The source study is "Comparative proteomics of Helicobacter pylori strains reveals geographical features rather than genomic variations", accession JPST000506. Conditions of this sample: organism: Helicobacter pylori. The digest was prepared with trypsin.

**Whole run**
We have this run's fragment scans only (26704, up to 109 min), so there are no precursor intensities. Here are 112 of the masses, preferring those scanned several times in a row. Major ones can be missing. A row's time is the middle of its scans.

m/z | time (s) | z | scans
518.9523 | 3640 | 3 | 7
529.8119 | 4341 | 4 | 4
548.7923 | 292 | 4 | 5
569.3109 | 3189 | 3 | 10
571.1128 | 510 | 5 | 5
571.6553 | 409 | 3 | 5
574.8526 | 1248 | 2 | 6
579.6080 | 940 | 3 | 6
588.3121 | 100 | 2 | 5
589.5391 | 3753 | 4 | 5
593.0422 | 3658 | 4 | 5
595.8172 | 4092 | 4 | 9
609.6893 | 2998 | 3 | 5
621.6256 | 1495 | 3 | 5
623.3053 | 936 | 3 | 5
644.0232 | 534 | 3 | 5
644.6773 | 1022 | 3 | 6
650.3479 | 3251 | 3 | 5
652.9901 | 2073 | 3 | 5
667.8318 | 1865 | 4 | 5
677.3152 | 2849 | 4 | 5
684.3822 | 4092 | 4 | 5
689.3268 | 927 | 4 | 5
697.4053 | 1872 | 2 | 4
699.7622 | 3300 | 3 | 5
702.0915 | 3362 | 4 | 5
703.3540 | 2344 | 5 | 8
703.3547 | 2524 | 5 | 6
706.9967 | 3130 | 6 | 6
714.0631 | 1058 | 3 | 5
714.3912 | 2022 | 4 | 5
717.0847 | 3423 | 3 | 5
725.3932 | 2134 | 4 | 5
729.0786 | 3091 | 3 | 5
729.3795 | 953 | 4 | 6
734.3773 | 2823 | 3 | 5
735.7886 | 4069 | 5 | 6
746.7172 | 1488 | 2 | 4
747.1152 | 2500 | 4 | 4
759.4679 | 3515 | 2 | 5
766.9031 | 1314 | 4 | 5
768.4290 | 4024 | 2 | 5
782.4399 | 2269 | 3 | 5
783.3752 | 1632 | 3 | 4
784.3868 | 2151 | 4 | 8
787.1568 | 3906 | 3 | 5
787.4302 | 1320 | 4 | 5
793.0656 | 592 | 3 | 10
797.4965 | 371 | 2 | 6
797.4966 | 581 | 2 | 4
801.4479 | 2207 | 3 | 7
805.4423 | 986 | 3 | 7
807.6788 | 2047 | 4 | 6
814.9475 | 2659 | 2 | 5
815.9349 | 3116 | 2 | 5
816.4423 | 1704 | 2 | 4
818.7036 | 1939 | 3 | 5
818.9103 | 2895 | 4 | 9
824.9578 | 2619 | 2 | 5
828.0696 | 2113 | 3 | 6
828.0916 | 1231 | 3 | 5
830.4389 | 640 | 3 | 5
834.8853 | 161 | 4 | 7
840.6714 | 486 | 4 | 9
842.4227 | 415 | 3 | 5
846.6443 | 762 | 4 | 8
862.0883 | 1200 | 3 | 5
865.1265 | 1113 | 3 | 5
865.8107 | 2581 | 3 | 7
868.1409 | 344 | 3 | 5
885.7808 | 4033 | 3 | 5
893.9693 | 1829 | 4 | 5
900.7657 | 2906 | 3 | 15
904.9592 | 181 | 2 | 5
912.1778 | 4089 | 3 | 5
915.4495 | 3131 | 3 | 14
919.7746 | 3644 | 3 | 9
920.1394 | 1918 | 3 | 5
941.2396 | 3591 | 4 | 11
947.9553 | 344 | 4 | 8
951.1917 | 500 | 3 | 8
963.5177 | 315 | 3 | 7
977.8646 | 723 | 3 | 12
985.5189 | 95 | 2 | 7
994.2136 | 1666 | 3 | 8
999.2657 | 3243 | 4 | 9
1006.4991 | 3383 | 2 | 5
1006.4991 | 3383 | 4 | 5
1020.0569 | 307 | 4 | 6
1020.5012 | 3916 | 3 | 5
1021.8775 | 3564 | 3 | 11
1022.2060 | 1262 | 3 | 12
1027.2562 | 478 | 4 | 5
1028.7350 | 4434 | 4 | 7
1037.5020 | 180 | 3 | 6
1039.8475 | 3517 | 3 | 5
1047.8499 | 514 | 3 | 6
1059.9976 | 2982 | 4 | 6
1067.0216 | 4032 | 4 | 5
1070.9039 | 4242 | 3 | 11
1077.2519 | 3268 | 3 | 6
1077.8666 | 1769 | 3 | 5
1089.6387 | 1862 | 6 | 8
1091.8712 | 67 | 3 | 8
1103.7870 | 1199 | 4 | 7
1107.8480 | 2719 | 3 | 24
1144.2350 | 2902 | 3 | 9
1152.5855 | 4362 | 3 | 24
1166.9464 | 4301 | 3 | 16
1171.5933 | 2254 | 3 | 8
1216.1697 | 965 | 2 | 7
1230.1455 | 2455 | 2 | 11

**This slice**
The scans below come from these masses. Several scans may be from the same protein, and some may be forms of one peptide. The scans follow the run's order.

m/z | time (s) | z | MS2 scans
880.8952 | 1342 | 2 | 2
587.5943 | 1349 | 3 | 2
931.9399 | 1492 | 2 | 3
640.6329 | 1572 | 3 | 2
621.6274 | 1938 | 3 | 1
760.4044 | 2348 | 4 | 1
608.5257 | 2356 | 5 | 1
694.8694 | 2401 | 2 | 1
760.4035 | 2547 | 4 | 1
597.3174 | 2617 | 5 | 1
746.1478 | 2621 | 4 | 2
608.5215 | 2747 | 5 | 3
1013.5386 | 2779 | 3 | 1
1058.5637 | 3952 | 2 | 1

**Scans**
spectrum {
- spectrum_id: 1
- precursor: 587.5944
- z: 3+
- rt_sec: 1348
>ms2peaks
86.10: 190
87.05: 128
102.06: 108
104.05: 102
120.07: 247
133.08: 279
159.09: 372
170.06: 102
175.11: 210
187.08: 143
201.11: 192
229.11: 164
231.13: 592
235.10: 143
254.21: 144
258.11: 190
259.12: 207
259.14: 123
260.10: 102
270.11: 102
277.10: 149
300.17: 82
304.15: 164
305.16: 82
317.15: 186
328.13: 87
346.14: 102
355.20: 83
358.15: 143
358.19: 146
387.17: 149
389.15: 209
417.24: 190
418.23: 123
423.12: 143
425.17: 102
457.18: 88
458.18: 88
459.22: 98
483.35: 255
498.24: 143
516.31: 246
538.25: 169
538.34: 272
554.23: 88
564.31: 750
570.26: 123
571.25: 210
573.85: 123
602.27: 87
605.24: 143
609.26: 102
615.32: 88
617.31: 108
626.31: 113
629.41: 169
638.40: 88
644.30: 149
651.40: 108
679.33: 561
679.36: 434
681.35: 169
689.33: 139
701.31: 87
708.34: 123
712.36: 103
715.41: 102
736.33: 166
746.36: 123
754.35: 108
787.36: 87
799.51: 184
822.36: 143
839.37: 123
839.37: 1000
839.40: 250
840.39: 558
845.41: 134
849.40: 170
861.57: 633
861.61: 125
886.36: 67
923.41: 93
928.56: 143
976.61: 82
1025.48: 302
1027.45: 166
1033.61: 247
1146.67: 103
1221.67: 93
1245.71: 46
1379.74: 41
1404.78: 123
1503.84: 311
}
ID: MQEFSLWC[Carbamidomethyl]DFIER - 0.99
Interpreted peaks:
m/z 86.10: imm. L/I
m/z 102.06: imm. E
m/z 104.05: imm. M
m/z 175.11: y1
m/z 260.10: b2
m/z 304.15: y2
m/z 389.15: b3
m/z 417.24: y3
m/z 564.31: y4
m/z 605.24: b5-H2O
m/z 679.33: y5
m/z 708.34: a6
m/z 736.33: b6
m/z 822.36: y6-NH3
m/z 839.37: y6
m/z 1025.48: y7

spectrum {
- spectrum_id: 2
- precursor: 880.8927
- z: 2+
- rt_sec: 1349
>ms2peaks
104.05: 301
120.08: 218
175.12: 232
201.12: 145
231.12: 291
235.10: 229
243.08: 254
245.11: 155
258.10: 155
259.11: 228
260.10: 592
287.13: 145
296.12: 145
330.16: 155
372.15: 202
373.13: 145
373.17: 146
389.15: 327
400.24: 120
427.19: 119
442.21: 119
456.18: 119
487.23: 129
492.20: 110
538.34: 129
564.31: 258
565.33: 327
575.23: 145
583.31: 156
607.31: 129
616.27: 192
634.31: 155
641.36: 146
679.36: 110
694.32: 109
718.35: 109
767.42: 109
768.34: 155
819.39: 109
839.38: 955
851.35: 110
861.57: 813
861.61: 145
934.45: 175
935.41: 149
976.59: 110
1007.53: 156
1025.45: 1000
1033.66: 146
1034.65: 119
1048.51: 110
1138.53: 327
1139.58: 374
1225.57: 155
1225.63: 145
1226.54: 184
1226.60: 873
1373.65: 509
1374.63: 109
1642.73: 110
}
The same neutral mass as scan 1, at another charge and at about the same time. Recurring here: scan 1's b2, b3, y1, y4 and y6.
ID: MQEFSLWC[Carbamidomethyl]DFIER - 0.99
Interpreted peaks:
m/z 104.05: imm. M
m/z 175.12: y1
m/z 243.08: b2-NH3
m/z 260.10: b2
m/z 287.13: y2-NH3
m/z 389.15: b3
m/z 564.31: y4
m/z 575.23: internal-LWC[Carbamidomethyl]D
m/z 679.36: y5
m/z 718.35: b6-H2O
m/z 839.38: y6
m/z 1025.45: y7
m/z 1138.53: y8
m/z 1225.57: y9

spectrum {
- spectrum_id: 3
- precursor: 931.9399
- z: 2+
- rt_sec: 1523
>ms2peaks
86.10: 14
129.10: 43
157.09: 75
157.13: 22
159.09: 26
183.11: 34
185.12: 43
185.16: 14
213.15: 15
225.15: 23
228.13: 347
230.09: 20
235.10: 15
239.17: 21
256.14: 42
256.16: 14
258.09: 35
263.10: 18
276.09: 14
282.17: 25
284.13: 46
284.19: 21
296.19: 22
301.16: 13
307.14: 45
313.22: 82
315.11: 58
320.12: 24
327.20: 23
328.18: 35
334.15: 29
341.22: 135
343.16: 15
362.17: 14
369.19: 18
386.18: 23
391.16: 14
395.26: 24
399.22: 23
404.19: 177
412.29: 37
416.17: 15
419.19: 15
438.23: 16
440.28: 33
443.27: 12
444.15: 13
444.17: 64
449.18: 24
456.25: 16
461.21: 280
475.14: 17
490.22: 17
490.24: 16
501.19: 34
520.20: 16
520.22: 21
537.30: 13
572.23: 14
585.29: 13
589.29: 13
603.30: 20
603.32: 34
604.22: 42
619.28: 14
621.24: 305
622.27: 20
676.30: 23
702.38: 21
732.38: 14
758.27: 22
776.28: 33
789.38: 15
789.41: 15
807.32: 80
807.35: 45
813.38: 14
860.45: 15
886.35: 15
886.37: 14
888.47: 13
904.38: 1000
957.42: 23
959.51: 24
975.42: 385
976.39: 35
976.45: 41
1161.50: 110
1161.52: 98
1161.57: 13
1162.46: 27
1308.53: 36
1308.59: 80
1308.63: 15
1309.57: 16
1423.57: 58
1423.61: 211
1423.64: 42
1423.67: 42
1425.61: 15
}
ID: GVALVDFWAPWC[Carbamidomethyl]GPC[Carbamidomethyl]K - 0.99
Interpreted peaks:
m/z 86.10: imm. L/I
m/z 129.10: a2
m/z 157.09: b2
m/z 185.16: internal-LV-CO
m/z 213.15: internal-LV
m/z 228.13: b3
m/z 230.09: internal-PC[Carbamidomethyl]-CO
m/z 256.14: internal-PW-CO
m/z 258.09: internal-PC[Carbamidomethyl]
m/z 284.13: internal-PW
m/z 284.19: internal-VAL
m/z 307.14: y2
m/z 313.22: a4
m/z 315.11: internal-C[Carbamidomethyl]GP
m/z 328.18: internal-LVD
m/z 334.15: internal-FW
m/z 341.22: b4
m/z 362.17: internal-VDF
m/z 386.18: y3-H2O
m/z 399.22: internal-ALVD
m/z 404.19: y3
m/z 412.29: a5
m/z 440.28: b5
m/z 444.17: internal-PWC[Carbamidomethyl]
m/z 449.18: internal-DFW
m/z 461.21: y4
m/z 475.14: internal-C[Carbamidomethyl]GPC[Carbamidomethyl]
m/z 501.19: internal-PWC[Carbamidomethyl]G
m/z 520.22: internal-DFWA
m/z 537.30: b6-H2O
m/z 604.22: y5-NH3
m/z 621.24: y5
m/z 702.38: b7
m/z 758.27: internal-PWC[Carbamidomethyl]GPC[Carbamidomethyl]
m/z 807.32: y6
m/z 888.47: b8
m/z 904.38: y7
m/z 959.51: b9
m/z 975.42: y8
m/z 1161.50: y9
m/z 1308.59: y10
m/z 1423.61: y11

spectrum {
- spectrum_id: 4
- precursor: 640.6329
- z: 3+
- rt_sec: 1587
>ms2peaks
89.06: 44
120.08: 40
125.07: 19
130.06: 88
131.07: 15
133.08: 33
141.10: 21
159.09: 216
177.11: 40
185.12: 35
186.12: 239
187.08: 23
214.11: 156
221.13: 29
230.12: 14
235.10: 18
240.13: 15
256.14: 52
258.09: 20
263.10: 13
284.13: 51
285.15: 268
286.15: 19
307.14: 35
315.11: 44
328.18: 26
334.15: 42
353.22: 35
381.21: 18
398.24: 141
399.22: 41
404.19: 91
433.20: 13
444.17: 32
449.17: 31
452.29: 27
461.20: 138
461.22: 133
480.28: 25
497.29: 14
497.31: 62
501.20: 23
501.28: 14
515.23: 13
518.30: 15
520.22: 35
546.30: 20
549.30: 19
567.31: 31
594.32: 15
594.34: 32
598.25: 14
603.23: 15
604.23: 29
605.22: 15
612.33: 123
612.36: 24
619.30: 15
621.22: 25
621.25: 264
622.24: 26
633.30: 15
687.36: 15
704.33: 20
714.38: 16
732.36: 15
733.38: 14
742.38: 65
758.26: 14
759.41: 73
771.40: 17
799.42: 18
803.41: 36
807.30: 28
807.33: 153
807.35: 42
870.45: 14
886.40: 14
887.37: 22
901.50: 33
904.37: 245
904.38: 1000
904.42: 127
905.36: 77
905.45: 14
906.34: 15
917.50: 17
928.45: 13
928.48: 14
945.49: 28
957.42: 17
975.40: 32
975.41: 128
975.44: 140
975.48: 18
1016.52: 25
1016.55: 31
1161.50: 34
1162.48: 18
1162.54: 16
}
Against scan 3, the neutral mass is about 57.01 Da heavier. The peaks in common include that scan's y2, y3, y4, y5, y6, y7, y8 and y9. Moved by the same mass: that scan's b4 to 398.24, b7 to 759.41, b8 to 945.49, b9 to 1016.52.
ID: [Carbamidomethyl]-GVALVDFWAPWC[Carbamidomethyl]GPC[Carbamidomethyl]K - 0.70
Interpreted peaks:
m/z 120.08: imm. F
m/z 186.12: a2
m/z 214.11: b2
m/z 258.09: internal-PC[Carbamidomethyl]
m/z 263.10: internal-DF
m/z 285.15: b3
m/z 307.14: y2
m/z 315.11: internal-C[Carbamidomethyl]GP
m/z 328.18: internal-LVD
m/z 334.15: internal-FW
m/z 398.24: b4
m/z 399.22: internal-ALVD
m/z 404.19: y3
m/z 444.17: y7-NH3^2+
m/z 449.17: internal-DFW
m/z 461.22: y4
m/z 497.31: b5
m/z 501.20: internal-PWC[Carbamidomethyl]G
m/z 520.22: internal-DFWA
m/z 594.32: b6-H2O
m/z 598.25: internal-PWC[Carbamidomethyl]GP
m/z 604.23: y5-NH3
m/z 612.33: b6
m/z 621.25: y5
m/z 622.24: y5 13C
m/z 759.41: b7
m/z 807.33: y6
m/z 887.37: y7-NH3
m/z 904.38: y7
m/z 917.50: a8
m/z 945.49: b8
m/z 975.41: y8
m/z 1016.52: b9
m/z 1161.50: y9

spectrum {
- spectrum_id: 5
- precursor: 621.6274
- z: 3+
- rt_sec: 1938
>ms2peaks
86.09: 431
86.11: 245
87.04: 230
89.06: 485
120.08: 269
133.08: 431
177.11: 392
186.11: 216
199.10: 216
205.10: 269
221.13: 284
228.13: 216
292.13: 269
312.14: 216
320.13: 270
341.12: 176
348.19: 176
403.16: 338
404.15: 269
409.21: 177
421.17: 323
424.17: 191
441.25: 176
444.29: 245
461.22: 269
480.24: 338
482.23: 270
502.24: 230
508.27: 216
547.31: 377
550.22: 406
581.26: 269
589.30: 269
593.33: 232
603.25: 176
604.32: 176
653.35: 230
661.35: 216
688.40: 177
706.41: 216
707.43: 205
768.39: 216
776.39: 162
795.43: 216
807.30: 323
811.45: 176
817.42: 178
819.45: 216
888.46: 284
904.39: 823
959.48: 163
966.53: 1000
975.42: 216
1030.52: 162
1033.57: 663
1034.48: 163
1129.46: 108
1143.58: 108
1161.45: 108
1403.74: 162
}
The same neutral mass as scan 3, at another charge, but 7 min later. Recurring here: scan 3's b3, b8, y4, y6, y7 and y8.
ID: GVALVDFWAPWC[Carbamidomethyl]GPC[Carbamidomethyl]K - 0.90
Interpreted peaks:
m/z 228.13: b3
m/z 461.22: y4
m/z 581.26: y9^2+
m/z 807.30: y6
m/z 888.46: b8
m/z 904.39: y7
m/z 959.48: b9
m/z 975.42: y8
m/z 1161.45: y9

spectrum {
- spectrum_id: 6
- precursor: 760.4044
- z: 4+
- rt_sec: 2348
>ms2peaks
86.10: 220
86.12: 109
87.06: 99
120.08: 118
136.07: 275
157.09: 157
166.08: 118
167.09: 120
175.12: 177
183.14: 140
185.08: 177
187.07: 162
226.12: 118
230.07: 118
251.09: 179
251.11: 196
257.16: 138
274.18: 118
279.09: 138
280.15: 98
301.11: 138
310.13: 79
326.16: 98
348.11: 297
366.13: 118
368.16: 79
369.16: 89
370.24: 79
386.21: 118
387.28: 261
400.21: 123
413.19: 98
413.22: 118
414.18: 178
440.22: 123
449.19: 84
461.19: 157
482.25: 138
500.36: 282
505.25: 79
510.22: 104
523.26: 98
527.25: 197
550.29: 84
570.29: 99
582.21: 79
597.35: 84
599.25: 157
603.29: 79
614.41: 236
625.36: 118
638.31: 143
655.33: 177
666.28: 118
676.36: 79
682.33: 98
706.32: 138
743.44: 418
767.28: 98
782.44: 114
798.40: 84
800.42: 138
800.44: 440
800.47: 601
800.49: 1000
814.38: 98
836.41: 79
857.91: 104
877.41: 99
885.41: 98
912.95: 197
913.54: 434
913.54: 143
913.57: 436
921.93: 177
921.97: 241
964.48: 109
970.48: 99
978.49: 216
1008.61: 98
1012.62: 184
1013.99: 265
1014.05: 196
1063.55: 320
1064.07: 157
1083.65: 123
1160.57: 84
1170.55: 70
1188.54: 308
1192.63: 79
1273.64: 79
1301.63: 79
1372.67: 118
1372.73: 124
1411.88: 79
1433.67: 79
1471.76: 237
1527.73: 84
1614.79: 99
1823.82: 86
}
ID: SPLDNKPFEEYLH[Carbamidomethyl]SQIAVIGENILVR - 0.45 / SPLDNKPFE[Carbamidomethyl]EYLHSQIAVIGENILVR - 0.10 / SPLDNKPFEE[Carbamidomethyl]YLHSQIAVIGENILVR - 0.10
Interpreted peaks, taking the likeliest candidate:
m/z 86.10: imm. L/I
m/z 87.06: imm. N
m/z 120.08: imm. F
m/z 167.09: b2-H2O
m/z 175.12: y1
m/z 257.16: y2-NH3
m/z 274.18: y2
m/z 370.24: y3-NH3
m/z 387.28: y3
m/z 413.22: b4
m/z 440.22: internal-PLDN
m/z 500.36: y4
m/z 510.22: b5-NH3
m/z 527.25: b5
m/z 570.29: b10-H2O^2+
m/z 597.35: y5-NH3
m/z 614.41: y5
m/z 638.31: b6-NH3
m/z 655.33: b6
m/z 666.28: internal-PFEEY
m/z 676.36: b17^3+
m/z 743.44: y6
m/z 782.44: y7-H2O
m/z 800.47: y7
m/z 814.38: b13^2+
m/z 857.91: b14^2+
m/z 912.95: b15-H2O^2+
m/z 913.54: y8
m/z 921.93: b15^2+
m/z 978.49: b16^2+
m/z 1012.62: y9
m/z 1013.99: b17^2+
m/z 1063.55: b18^2+
m/z 1083.65: y10
m/z 1192.63: y20^2+
m/z 1411.88: y13
m/z 1433.67: b12

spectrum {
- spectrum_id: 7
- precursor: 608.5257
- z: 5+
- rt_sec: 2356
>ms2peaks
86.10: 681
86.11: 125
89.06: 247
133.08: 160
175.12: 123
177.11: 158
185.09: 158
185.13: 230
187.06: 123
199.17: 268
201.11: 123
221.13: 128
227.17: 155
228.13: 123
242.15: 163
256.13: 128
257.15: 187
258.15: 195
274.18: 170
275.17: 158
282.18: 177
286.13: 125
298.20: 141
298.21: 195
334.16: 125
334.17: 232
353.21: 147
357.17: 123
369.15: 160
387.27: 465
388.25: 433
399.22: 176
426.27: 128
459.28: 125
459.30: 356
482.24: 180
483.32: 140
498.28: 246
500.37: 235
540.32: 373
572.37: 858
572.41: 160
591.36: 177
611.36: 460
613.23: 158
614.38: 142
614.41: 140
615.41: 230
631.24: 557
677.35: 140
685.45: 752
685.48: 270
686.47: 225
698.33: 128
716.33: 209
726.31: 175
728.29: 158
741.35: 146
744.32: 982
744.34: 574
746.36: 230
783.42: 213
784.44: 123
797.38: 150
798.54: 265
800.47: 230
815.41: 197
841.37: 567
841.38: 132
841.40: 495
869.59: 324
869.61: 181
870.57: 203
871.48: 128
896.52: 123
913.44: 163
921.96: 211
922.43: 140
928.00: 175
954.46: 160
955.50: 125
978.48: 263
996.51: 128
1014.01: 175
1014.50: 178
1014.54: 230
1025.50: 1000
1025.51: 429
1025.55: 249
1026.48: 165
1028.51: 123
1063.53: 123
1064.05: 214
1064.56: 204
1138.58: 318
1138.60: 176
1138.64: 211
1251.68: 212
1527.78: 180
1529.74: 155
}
ID: [Carbamidomethyl]-SPLDNKPFEEYLHSQIAVIGENILVR - 0.15 / SPLDNKPFEEYLH[Carbamidomethyl]SQIAVIGENILVR - 0.15 / SPLDNKPFEE[Carbamidomethyl]YLHSQIAVIGENILVR - 0.05
Interpreted peaks, taking the likeliest candidate:
m/z 86.10: imm. L/I
m/z 175.12: y1
m/z 257.15: y2-NH3
m/z 274.18: y2
m/z 387.27: y3
m/z 483.32: y4-NH3
m/z 498.28: y9-NH3^2+
m/z 500.37: y4
m/z 614.41: y5
m/z 783.42: y7-NH3
m/z 800.47: y7
m/z 896.52: y8-NH3
m/z 913.44: b15-NH3^2+
m/z 921.96: b15^2+
m/z 955.50: b25^3+
m/z 978.48: b16^2+
m/z 1014.01: b17^2+
m/z 1063.53: b18^2+
m/z 1064.05: b18^2+ 13C
m/z 1064.56: b18^2+ 13C2

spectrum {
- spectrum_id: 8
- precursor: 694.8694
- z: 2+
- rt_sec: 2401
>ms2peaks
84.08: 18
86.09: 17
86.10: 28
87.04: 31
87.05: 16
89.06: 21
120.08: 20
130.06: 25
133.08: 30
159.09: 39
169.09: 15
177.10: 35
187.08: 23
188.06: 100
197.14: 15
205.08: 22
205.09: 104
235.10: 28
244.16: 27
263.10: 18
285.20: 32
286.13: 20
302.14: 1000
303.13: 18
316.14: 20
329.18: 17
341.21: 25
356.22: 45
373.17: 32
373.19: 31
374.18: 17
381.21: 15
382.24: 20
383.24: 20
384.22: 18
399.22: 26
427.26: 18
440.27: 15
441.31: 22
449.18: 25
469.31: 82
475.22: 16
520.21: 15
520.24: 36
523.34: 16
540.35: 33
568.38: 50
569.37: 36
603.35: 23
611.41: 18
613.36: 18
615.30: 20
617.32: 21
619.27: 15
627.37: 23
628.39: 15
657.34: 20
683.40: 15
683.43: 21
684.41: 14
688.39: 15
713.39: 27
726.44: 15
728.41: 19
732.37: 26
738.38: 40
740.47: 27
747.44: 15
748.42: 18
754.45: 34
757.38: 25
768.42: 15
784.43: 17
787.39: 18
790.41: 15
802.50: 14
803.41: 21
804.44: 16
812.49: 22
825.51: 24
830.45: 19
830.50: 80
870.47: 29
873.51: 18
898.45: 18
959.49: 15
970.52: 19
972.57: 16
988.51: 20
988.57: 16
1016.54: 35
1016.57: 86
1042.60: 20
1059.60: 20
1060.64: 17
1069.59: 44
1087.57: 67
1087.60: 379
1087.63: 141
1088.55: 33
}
ID: KGVALVDFWAPW - 0.99
Interpreted peaks:
m/z 86.10: imm. L/I
m/z 120.08: imm. F
m/z 169.09: b2-NH3
m/z 205.09: y1
m/z 263.10: internal-DF
m/z 285.20: b3
m/z 302.14: y2
m/z 356.22: b4
m/z 373.19: y3
m/z 399.22: internal-ALVD
m/z 449.18: internal-DFW
m/z 469.31: b5
m/z 568.38: b6
m/z 683.40: b7
m/z 684.41: b7 13C
m/z 812.49: b8-H2O
m/z 830.50: b8
m/z 988.57: a9
m/z 1016.57: b9
m/z 1059.60: a10
m/z 1069.59: b10-H2O
m/z 1087.60: b10

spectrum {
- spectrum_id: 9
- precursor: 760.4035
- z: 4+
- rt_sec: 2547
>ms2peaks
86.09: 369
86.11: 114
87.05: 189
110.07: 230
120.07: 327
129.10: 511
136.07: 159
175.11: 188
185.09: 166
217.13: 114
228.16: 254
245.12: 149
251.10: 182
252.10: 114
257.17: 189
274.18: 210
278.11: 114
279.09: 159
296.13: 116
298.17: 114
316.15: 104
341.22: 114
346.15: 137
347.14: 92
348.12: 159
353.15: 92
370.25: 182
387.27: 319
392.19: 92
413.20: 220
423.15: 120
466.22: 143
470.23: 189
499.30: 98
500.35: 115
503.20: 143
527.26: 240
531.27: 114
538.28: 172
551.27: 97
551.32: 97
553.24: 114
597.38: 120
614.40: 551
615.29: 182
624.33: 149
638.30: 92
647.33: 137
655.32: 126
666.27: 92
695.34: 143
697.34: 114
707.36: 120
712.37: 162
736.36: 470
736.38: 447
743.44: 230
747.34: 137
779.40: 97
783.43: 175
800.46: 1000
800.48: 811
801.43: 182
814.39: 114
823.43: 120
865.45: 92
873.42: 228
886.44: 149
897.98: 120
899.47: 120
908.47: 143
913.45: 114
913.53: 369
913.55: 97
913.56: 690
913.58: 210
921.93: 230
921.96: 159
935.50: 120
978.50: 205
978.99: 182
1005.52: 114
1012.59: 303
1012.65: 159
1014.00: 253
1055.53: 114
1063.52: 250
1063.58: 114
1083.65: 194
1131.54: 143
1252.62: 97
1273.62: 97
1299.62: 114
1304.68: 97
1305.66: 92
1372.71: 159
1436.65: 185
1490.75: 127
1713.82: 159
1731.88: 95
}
ID: SPLDNKPFEEYLH[Carbamidomethyl]SQIAVIGENILVR - 0.35 / SPLDNKPFE[Carbamidomethyl]EYLHSQIAVIGENILVR - 0.10 / SPLDNKPFEE[Carbamidomethyl]YLHSQIAVIGENILVR - 0.10 / SPLDNK[Carbamidomethyl]PFEEYLHSQIAVIGENILVR - 0.05
Interpreted peaks, taking the likeliest candidate:
m/z 86.09: imm. L/I
m/z 110.07: imm. H
m/z 175.11: y1
m/z 185.09: b2
m/z 257.17: y2-NH3
m/z 274.18: y2
m/z 298.17: b3
m/z 341.22: internal-NIL
m/z 370.25: y3-NH3
m/z 387.27: y3
m/z 413.20: b4
m/z 500.35: y4
m/z 527.26: b5
m/z 597.38: y5-NH3
m/z 614.40: y5
m/z 638.30: b6-NH3
m/z 655.32: b6
m/z 666.27: internal-PFEEY
m/z 743.44: y6
m/z 783.43: y7-NH3
m/z 800.46: y7
m/z 814.39: b13^2+
m/z 899.47: b8
m/z 913.45: b15-NH3^2+
m/z 913.55: y8
m/z 921.93: b15^2+
m/z 978.50: b16^2+
m/z 978.99: b16^2+ 13C
m/z 1005.52: b17-NH3^2+
m/z 1012.59: y9
m/z 1014.00: b17^2+
m/z 1063.52: b18^2+
m/z 1083.65: y10
m/z 1304.68: y22-H2O^2+

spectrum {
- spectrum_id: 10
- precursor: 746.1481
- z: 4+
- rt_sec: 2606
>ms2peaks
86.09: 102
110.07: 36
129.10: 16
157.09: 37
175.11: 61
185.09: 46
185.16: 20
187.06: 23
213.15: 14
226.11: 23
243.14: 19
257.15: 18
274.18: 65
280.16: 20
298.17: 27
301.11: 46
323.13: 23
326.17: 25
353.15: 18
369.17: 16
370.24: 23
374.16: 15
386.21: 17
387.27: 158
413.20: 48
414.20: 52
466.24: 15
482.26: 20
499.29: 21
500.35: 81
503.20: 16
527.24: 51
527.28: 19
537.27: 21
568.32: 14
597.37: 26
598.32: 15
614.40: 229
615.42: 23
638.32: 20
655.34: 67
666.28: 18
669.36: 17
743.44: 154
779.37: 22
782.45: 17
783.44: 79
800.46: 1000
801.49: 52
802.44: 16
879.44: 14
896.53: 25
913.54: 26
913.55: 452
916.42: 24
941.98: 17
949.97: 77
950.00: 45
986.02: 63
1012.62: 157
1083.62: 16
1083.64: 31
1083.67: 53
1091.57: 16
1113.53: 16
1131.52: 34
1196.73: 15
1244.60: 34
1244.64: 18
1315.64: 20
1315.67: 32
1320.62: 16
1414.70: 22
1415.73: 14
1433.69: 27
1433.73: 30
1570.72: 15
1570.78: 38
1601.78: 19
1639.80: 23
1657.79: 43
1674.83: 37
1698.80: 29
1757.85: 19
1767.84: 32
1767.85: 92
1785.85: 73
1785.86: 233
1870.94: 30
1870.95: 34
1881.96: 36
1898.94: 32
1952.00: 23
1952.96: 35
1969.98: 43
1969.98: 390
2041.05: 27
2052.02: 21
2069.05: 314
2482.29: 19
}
ID: SPLDNKPFEEYLHSQIAVIGENILVR - 0.99
Interpreted peaks:
m/z 86.09: imm. L/I
m/z 110.07: imm. H
m/z 157.09: a2
m/z 175.11: y1
m/z 185.09: b2
m/z 257.15: y2-NH3
m/z 274.18: y2
m/z 280.16: b3-H2O
m/z 298.17: b3
m/z 326.17: internal-PLD
m/z 370.24: y3-NH3
m/z 387.27: y3
m/z 413.20: b4
m/z 414.20: internal-IGEN
m/z 466.24: internal-LHSQ
m/z 500.35: y4
m/z 527.24: b5
m/z 597.37: y5-NH3
m/z 614.40: y5
m/z 638.32: b6-NH3
m/z 655.34: b6
m/z 666.28: internal-PFEEY
m/z 743.44: y6
m/z 782.45: y7-H2O
m/z 783.44: y7-NH3
m/z 800.46: y7
m/z 896.53: y8-NH3
m/z 913.54: y8
m/z 949.97: b16^2+
m/z 1012.62: y9
m/z 1083.64: y10
m/z 1091.57: b19^2+
m/z 1196.73: y11
m/z 1320.62: b11
m/z 1415.73: b12-H2O
m/z 1433.69: b12
m/z 1570.78: b13
m/z 1639.80: b14-H2O
m/z 1657.79: b14
m/z 1757.85: a15
m/z 1767.84: b15-H2O
m/z 1785.85: b15
m/z 1870.94: a16
m/z 1881.96: b16-NH3
m/z 1898.94: b16
m/z 1952.00: b17-H2O
m/z 1952.96: b17-NH3
m/z 1969.98: b17
m/z 2041.05: a18
m/z 2052.02: b18-NH3
m/z 2069.05: b18
m/z 2482.29: b22

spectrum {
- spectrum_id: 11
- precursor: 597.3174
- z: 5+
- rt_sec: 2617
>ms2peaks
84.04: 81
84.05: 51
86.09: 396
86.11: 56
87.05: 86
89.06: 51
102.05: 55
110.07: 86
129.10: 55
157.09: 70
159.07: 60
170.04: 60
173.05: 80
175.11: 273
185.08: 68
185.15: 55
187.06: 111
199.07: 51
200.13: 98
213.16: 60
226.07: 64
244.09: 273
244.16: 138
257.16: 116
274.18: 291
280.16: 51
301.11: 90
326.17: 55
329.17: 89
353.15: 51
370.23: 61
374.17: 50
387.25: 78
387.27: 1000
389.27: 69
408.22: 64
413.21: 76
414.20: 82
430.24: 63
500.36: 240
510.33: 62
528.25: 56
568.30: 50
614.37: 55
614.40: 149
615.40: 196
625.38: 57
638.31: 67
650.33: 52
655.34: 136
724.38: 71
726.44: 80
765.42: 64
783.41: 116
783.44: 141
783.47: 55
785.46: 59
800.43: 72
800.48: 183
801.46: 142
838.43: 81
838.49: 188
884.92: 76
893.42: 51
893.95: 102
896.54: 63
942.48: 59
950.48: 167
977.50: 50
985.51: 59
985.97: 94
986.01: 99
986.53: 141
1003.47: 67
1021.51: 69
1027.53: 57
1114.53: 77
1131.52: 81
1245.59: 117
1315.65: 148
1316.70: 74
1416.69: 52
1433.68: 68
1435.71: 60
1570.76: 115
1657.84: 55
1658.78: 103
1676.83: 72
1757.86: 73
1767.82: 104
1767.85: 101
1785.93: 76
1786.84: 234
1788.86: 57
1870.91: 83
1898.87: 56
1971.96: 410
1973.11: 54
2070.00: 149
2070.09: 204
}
ID: SPLDNKPFEEYLHSQIAVIGENILVR as its M+1 isotope - 0.45 / SPLDNKPFEEYLHSQ[Deamidated]IAVIGENILVR - 0.25 / SPLDN[Deamidated]KPFEEYLHSQIAVIGENILVR - 0.10
Interpreted peaks, taking the likeliest candidate:
m/z 86.09: imm. L/I
m/z 87.05: imm. N
m/z 175.11: y1
m/z 257.16: y2-NH3
m/z 274.18: y2
m/z 280.16: b3-H2O
m/z 370.23: y3-NH3
m/z 374.17: internal-PFE
m/z 387.27: y3
m/z 413.21: b4
m/z 414.20: internal-IGEN
m/z 500.36: y4
m/z 614.40: y5
m/z 615.40: y5 13C
m/z 638.31: b6-NH3
m/z 655.34: b6
m/z 726.44: y6-NH3
m/z 783.44: y7-NH3
m/z 800.48: y7
m/z 884.92: b15-NH3^2+
m/z 893.42: b15^2+
m/z 896.54: y8-NH3
m/z 985.51: b17^2+
m/z 986.01: b17^2+ 13C
m/z 986.53: b17^2+ 13C2
m/z 1416.69: b12-NH3
m/z 1433.68: b12
m/z 1570.76: b13
m/z 1657.84: b14
m/z 1767.85: b15-H2O
m/z 1870.91: a16
m/z 1898.87: b16

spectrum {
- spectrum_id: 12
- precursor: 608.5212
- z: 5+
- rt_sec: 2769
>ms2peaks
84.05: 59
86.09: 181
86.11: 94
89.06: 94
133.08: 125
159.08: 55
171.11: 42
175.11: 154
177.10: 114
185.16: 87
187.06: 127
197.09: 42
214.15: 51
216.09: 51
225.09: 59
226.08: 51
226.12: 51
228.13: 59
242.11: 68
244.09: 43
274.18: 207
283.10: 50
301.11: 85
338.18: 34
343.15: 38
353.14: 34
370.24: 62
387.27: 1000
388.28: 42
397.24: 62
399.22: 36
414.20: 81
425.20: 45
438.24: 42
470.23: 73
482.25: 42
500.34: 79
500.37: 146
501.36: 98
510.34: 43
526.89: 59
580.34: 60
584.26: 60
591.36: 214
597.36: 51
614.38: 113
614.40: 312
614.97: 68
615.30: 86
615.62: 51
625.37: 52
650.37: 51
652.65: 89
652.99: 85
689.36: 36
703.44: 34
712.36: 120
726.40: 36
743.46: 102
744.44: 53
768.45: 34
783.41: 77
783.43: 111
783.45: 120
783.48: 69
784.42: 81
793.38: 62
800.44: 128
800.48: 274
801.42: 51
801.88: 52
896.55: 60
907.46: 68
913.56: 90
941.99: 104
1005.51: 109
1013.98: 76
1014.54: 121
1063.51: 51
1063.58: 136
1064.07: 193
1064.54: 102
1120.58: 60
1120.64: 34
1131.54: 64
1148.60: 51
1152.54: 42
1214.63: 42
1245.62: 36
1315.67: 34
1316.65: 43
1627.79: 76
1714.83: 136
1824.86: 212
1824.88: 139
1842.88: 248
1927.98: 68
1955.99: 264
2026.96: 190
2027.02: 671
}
Relative to scan 10, this peptide measures about 57.01 Da heavier. The peaks in common include that scan's y1, y2, y3, y4, y5, y6, y7 and y8. Shifted by that mass: scan 10's b5 to 584.26, b6 to 712.36, b13 to 1627.79, b14 to 1714.83, b15 to 1842.88.
ID: [Carbamidomethyl]-SPLDNKPFEEYLHSQIAVIGENILVR - 0.75
Interpreted peaks:
m/z 84.05: imm. E-H2O
m/z 171.11: internal-AV
m/z 175.11: y1
m/z 242.11: b2
m/z 274.18: y2
m/z 283.10: internal-GEN-H2O
m/z 301.11: internal-GEN
m/z 338.18: internal-LHS
m/z 370.24: y3-NH3
m/z 387.27: y3
m/z 399.22: internal-VIGE
m/z 414.20: internal-IGEN
m/z 470.23: b4
m/z 500.37: y4
m/z 584.26: b5
m/z 597.36: y5-NH3
m/z 614.40: y5
m/z 614.97: b15^3+
m/z 615.30: b15^3+ 13C
m/z 652.65: b16^3+
m/z 652.99: b16^3+ 13C
m/z 712.36: b6
m/z 726.40: y6-NH3
m/z 743.46: y6
m/z 783.43: y7-NH3
m/z 800.48: y7
m/z 896.55: y8-NH3
m/z 913.56: y8
m/z 1005.51: b17-NH3^2+
m/z 1013.98: b17^2+
m/z 1063.51: b18^2+
m/z 1148.60: b20^2+
m/z 1627.79: b13
m/z 1714.83: b14
m/z 1824.86: b15-H2O
m/z 1842.88: b15
m/z 1927.98: a16
m/z 1955.99: b16
m/z 2026.96: b17

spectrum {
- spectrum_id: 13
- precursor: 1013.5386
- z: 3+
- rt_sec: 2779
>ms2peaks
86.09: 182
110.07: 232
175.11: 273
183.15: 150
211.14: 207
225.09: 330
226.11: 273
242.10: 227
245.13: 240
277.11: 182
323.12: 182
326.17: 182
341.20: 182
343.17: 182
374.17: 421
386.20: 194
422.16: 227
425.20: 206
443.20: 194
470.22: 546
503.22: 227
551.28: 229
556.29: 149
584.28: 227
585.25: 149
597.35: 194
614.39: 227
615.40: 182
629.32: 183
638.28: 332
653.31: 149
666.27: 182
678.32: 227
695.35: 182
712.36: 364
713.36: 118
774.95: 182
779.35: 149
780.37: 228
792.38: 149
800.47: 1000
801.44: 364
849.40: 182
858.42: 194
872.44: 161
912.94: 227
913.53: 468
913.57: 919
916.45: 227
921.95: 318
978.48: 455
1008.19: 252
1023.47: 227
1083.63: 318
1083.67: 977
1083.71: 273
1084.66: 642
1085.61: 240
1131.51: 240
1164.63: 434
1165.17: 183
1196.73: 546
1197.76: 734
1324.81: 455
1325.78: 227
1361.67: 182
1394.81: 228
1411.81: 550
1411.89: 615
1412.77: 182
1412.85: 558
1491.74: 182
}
ID: [Carbamidomethyl]-SPLDNKPFEEYLHSQIAVIGENILVR - 0.40
Interpreted peaks:
m/z 242.10: b2
m/z 374.17: internal-PFE
m/z 422.16: internal-EEY
m/z 470.22: b4
m/z 503.22: internal-PFEE
m/z 584.28: b5
m/z 597.35: y5-NH3
m/z 614.39: y5
m/z 666.27: internal-PFEEY
m/z 695.35: b6-NH3
m/z 712.36: b6
m/z 713.36: b6 13C
m/z 774.95: y14^2+
m/z 792.38: b7-NH3
m/z 800.47: y7
m/z 849.40: b14-NH3^2+
m/z 912.94: b15-H2O^2+
m/z 913.53: y8
m/z 921.95: b15^2+
m/z 978.48: b16^2+
m/z 1083.67: y10
m/z 1084.66: y10 13C
m/z 1196.73: y11
m/z 1324.81: y12
m/z 1394.81: y13-NH3
m/z 1411.81: y13

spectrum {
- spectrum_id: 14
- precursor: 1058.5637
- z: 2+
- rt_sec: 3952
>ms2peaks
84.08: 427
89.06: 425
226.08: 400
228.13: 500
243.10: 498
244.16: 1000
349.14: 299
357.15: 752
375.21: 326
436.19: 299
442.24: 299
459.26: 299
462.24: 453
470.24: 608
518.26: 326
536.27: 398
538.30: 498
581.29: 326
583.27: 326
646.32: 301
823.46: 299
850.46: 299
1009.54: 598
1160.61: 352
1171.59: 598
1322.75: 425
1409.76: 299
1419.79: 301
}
ID: unassigned

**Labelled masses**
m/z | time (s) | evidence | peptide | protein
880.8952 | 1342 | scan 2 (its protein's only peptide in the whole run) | MQEFSLWC[Carbamidomethyl]DFIER | tal (rests on one peptide)
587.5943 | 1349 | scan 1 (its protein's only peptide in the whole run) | MQEFSLWC[Carbamidomethyl]DFIER | tal (rests on one peptide)
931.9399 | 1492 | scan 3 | GVALVDFWAPWC[Carbamidomethyl]GPC[Carbamidomethyl]K | trxA
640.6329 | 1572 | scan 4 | [Carbamidomethyl]-GVALVDFWAPWC[Carbamidomethyl]GPC[Carbamidomethyl]K (uncertain) | trxA, if the peptide is right
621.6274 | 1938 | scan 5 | GVALVDFWAPWC[Carbamidomethyl]GPC[Carbamidomethyl]K | trxA
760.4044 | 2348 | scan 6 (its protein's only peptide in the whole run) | SPLDNKPFEEYLH[Carbamidomethyl]SQIAVIGENILVR (only a guess) | tsf, if the peptide is right (rests on one peptide)
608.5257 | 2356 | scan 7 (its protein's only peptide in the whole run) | [Carbamidomethyl]-SPLDNKPFEEYLHSQIAVIGENILVR (only a guess) | tsf, if the peptide is right (rests on one peptide)
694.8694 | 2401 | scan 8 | KGVALVDFWAPW | trxA
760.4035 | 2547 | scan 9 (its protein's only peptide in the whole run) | SPLDNKPFEEYLH[Carbamidomethyl]SQIAVIGENILVR (only a guess) | tsf, if the peptide is right (rests on one peptide)
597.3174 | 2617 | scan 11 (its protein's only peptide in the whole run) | SPLDNKPFEEYLHSQIAVIGENILVR as its M+1 isotope (only a guess) | tsf, if the peptide is right (rests on one peptide)
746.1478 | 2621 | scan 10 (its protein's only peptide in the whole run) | SPLDNKPFEEYLHSQIAVIGENILVR | tsf (rests on one peptide)
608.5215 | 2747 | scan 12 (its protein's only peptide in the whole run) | [Carbamidomethyl]-SPLDNKPFEEYLHSQIAVIGENILVR (uncertain) | tsf, if the peptide is right (rests on one peptide)
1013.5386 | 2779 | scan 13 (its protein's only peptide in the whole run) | [Carbamidomethyl]-SPLDNKPFEEYLHSQIAVIGENILVR (only a guess) | tsf, if the peptide is right (rests on one peptide)
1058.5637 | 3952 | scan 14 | unknown | -

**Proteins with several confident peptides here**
- Scans 3, 5 and 8: 2 peptides of Thioredoxin (trxA, P66928). These scans cover residues 18-34 of its 106 residues. Scan 4 may belong here too.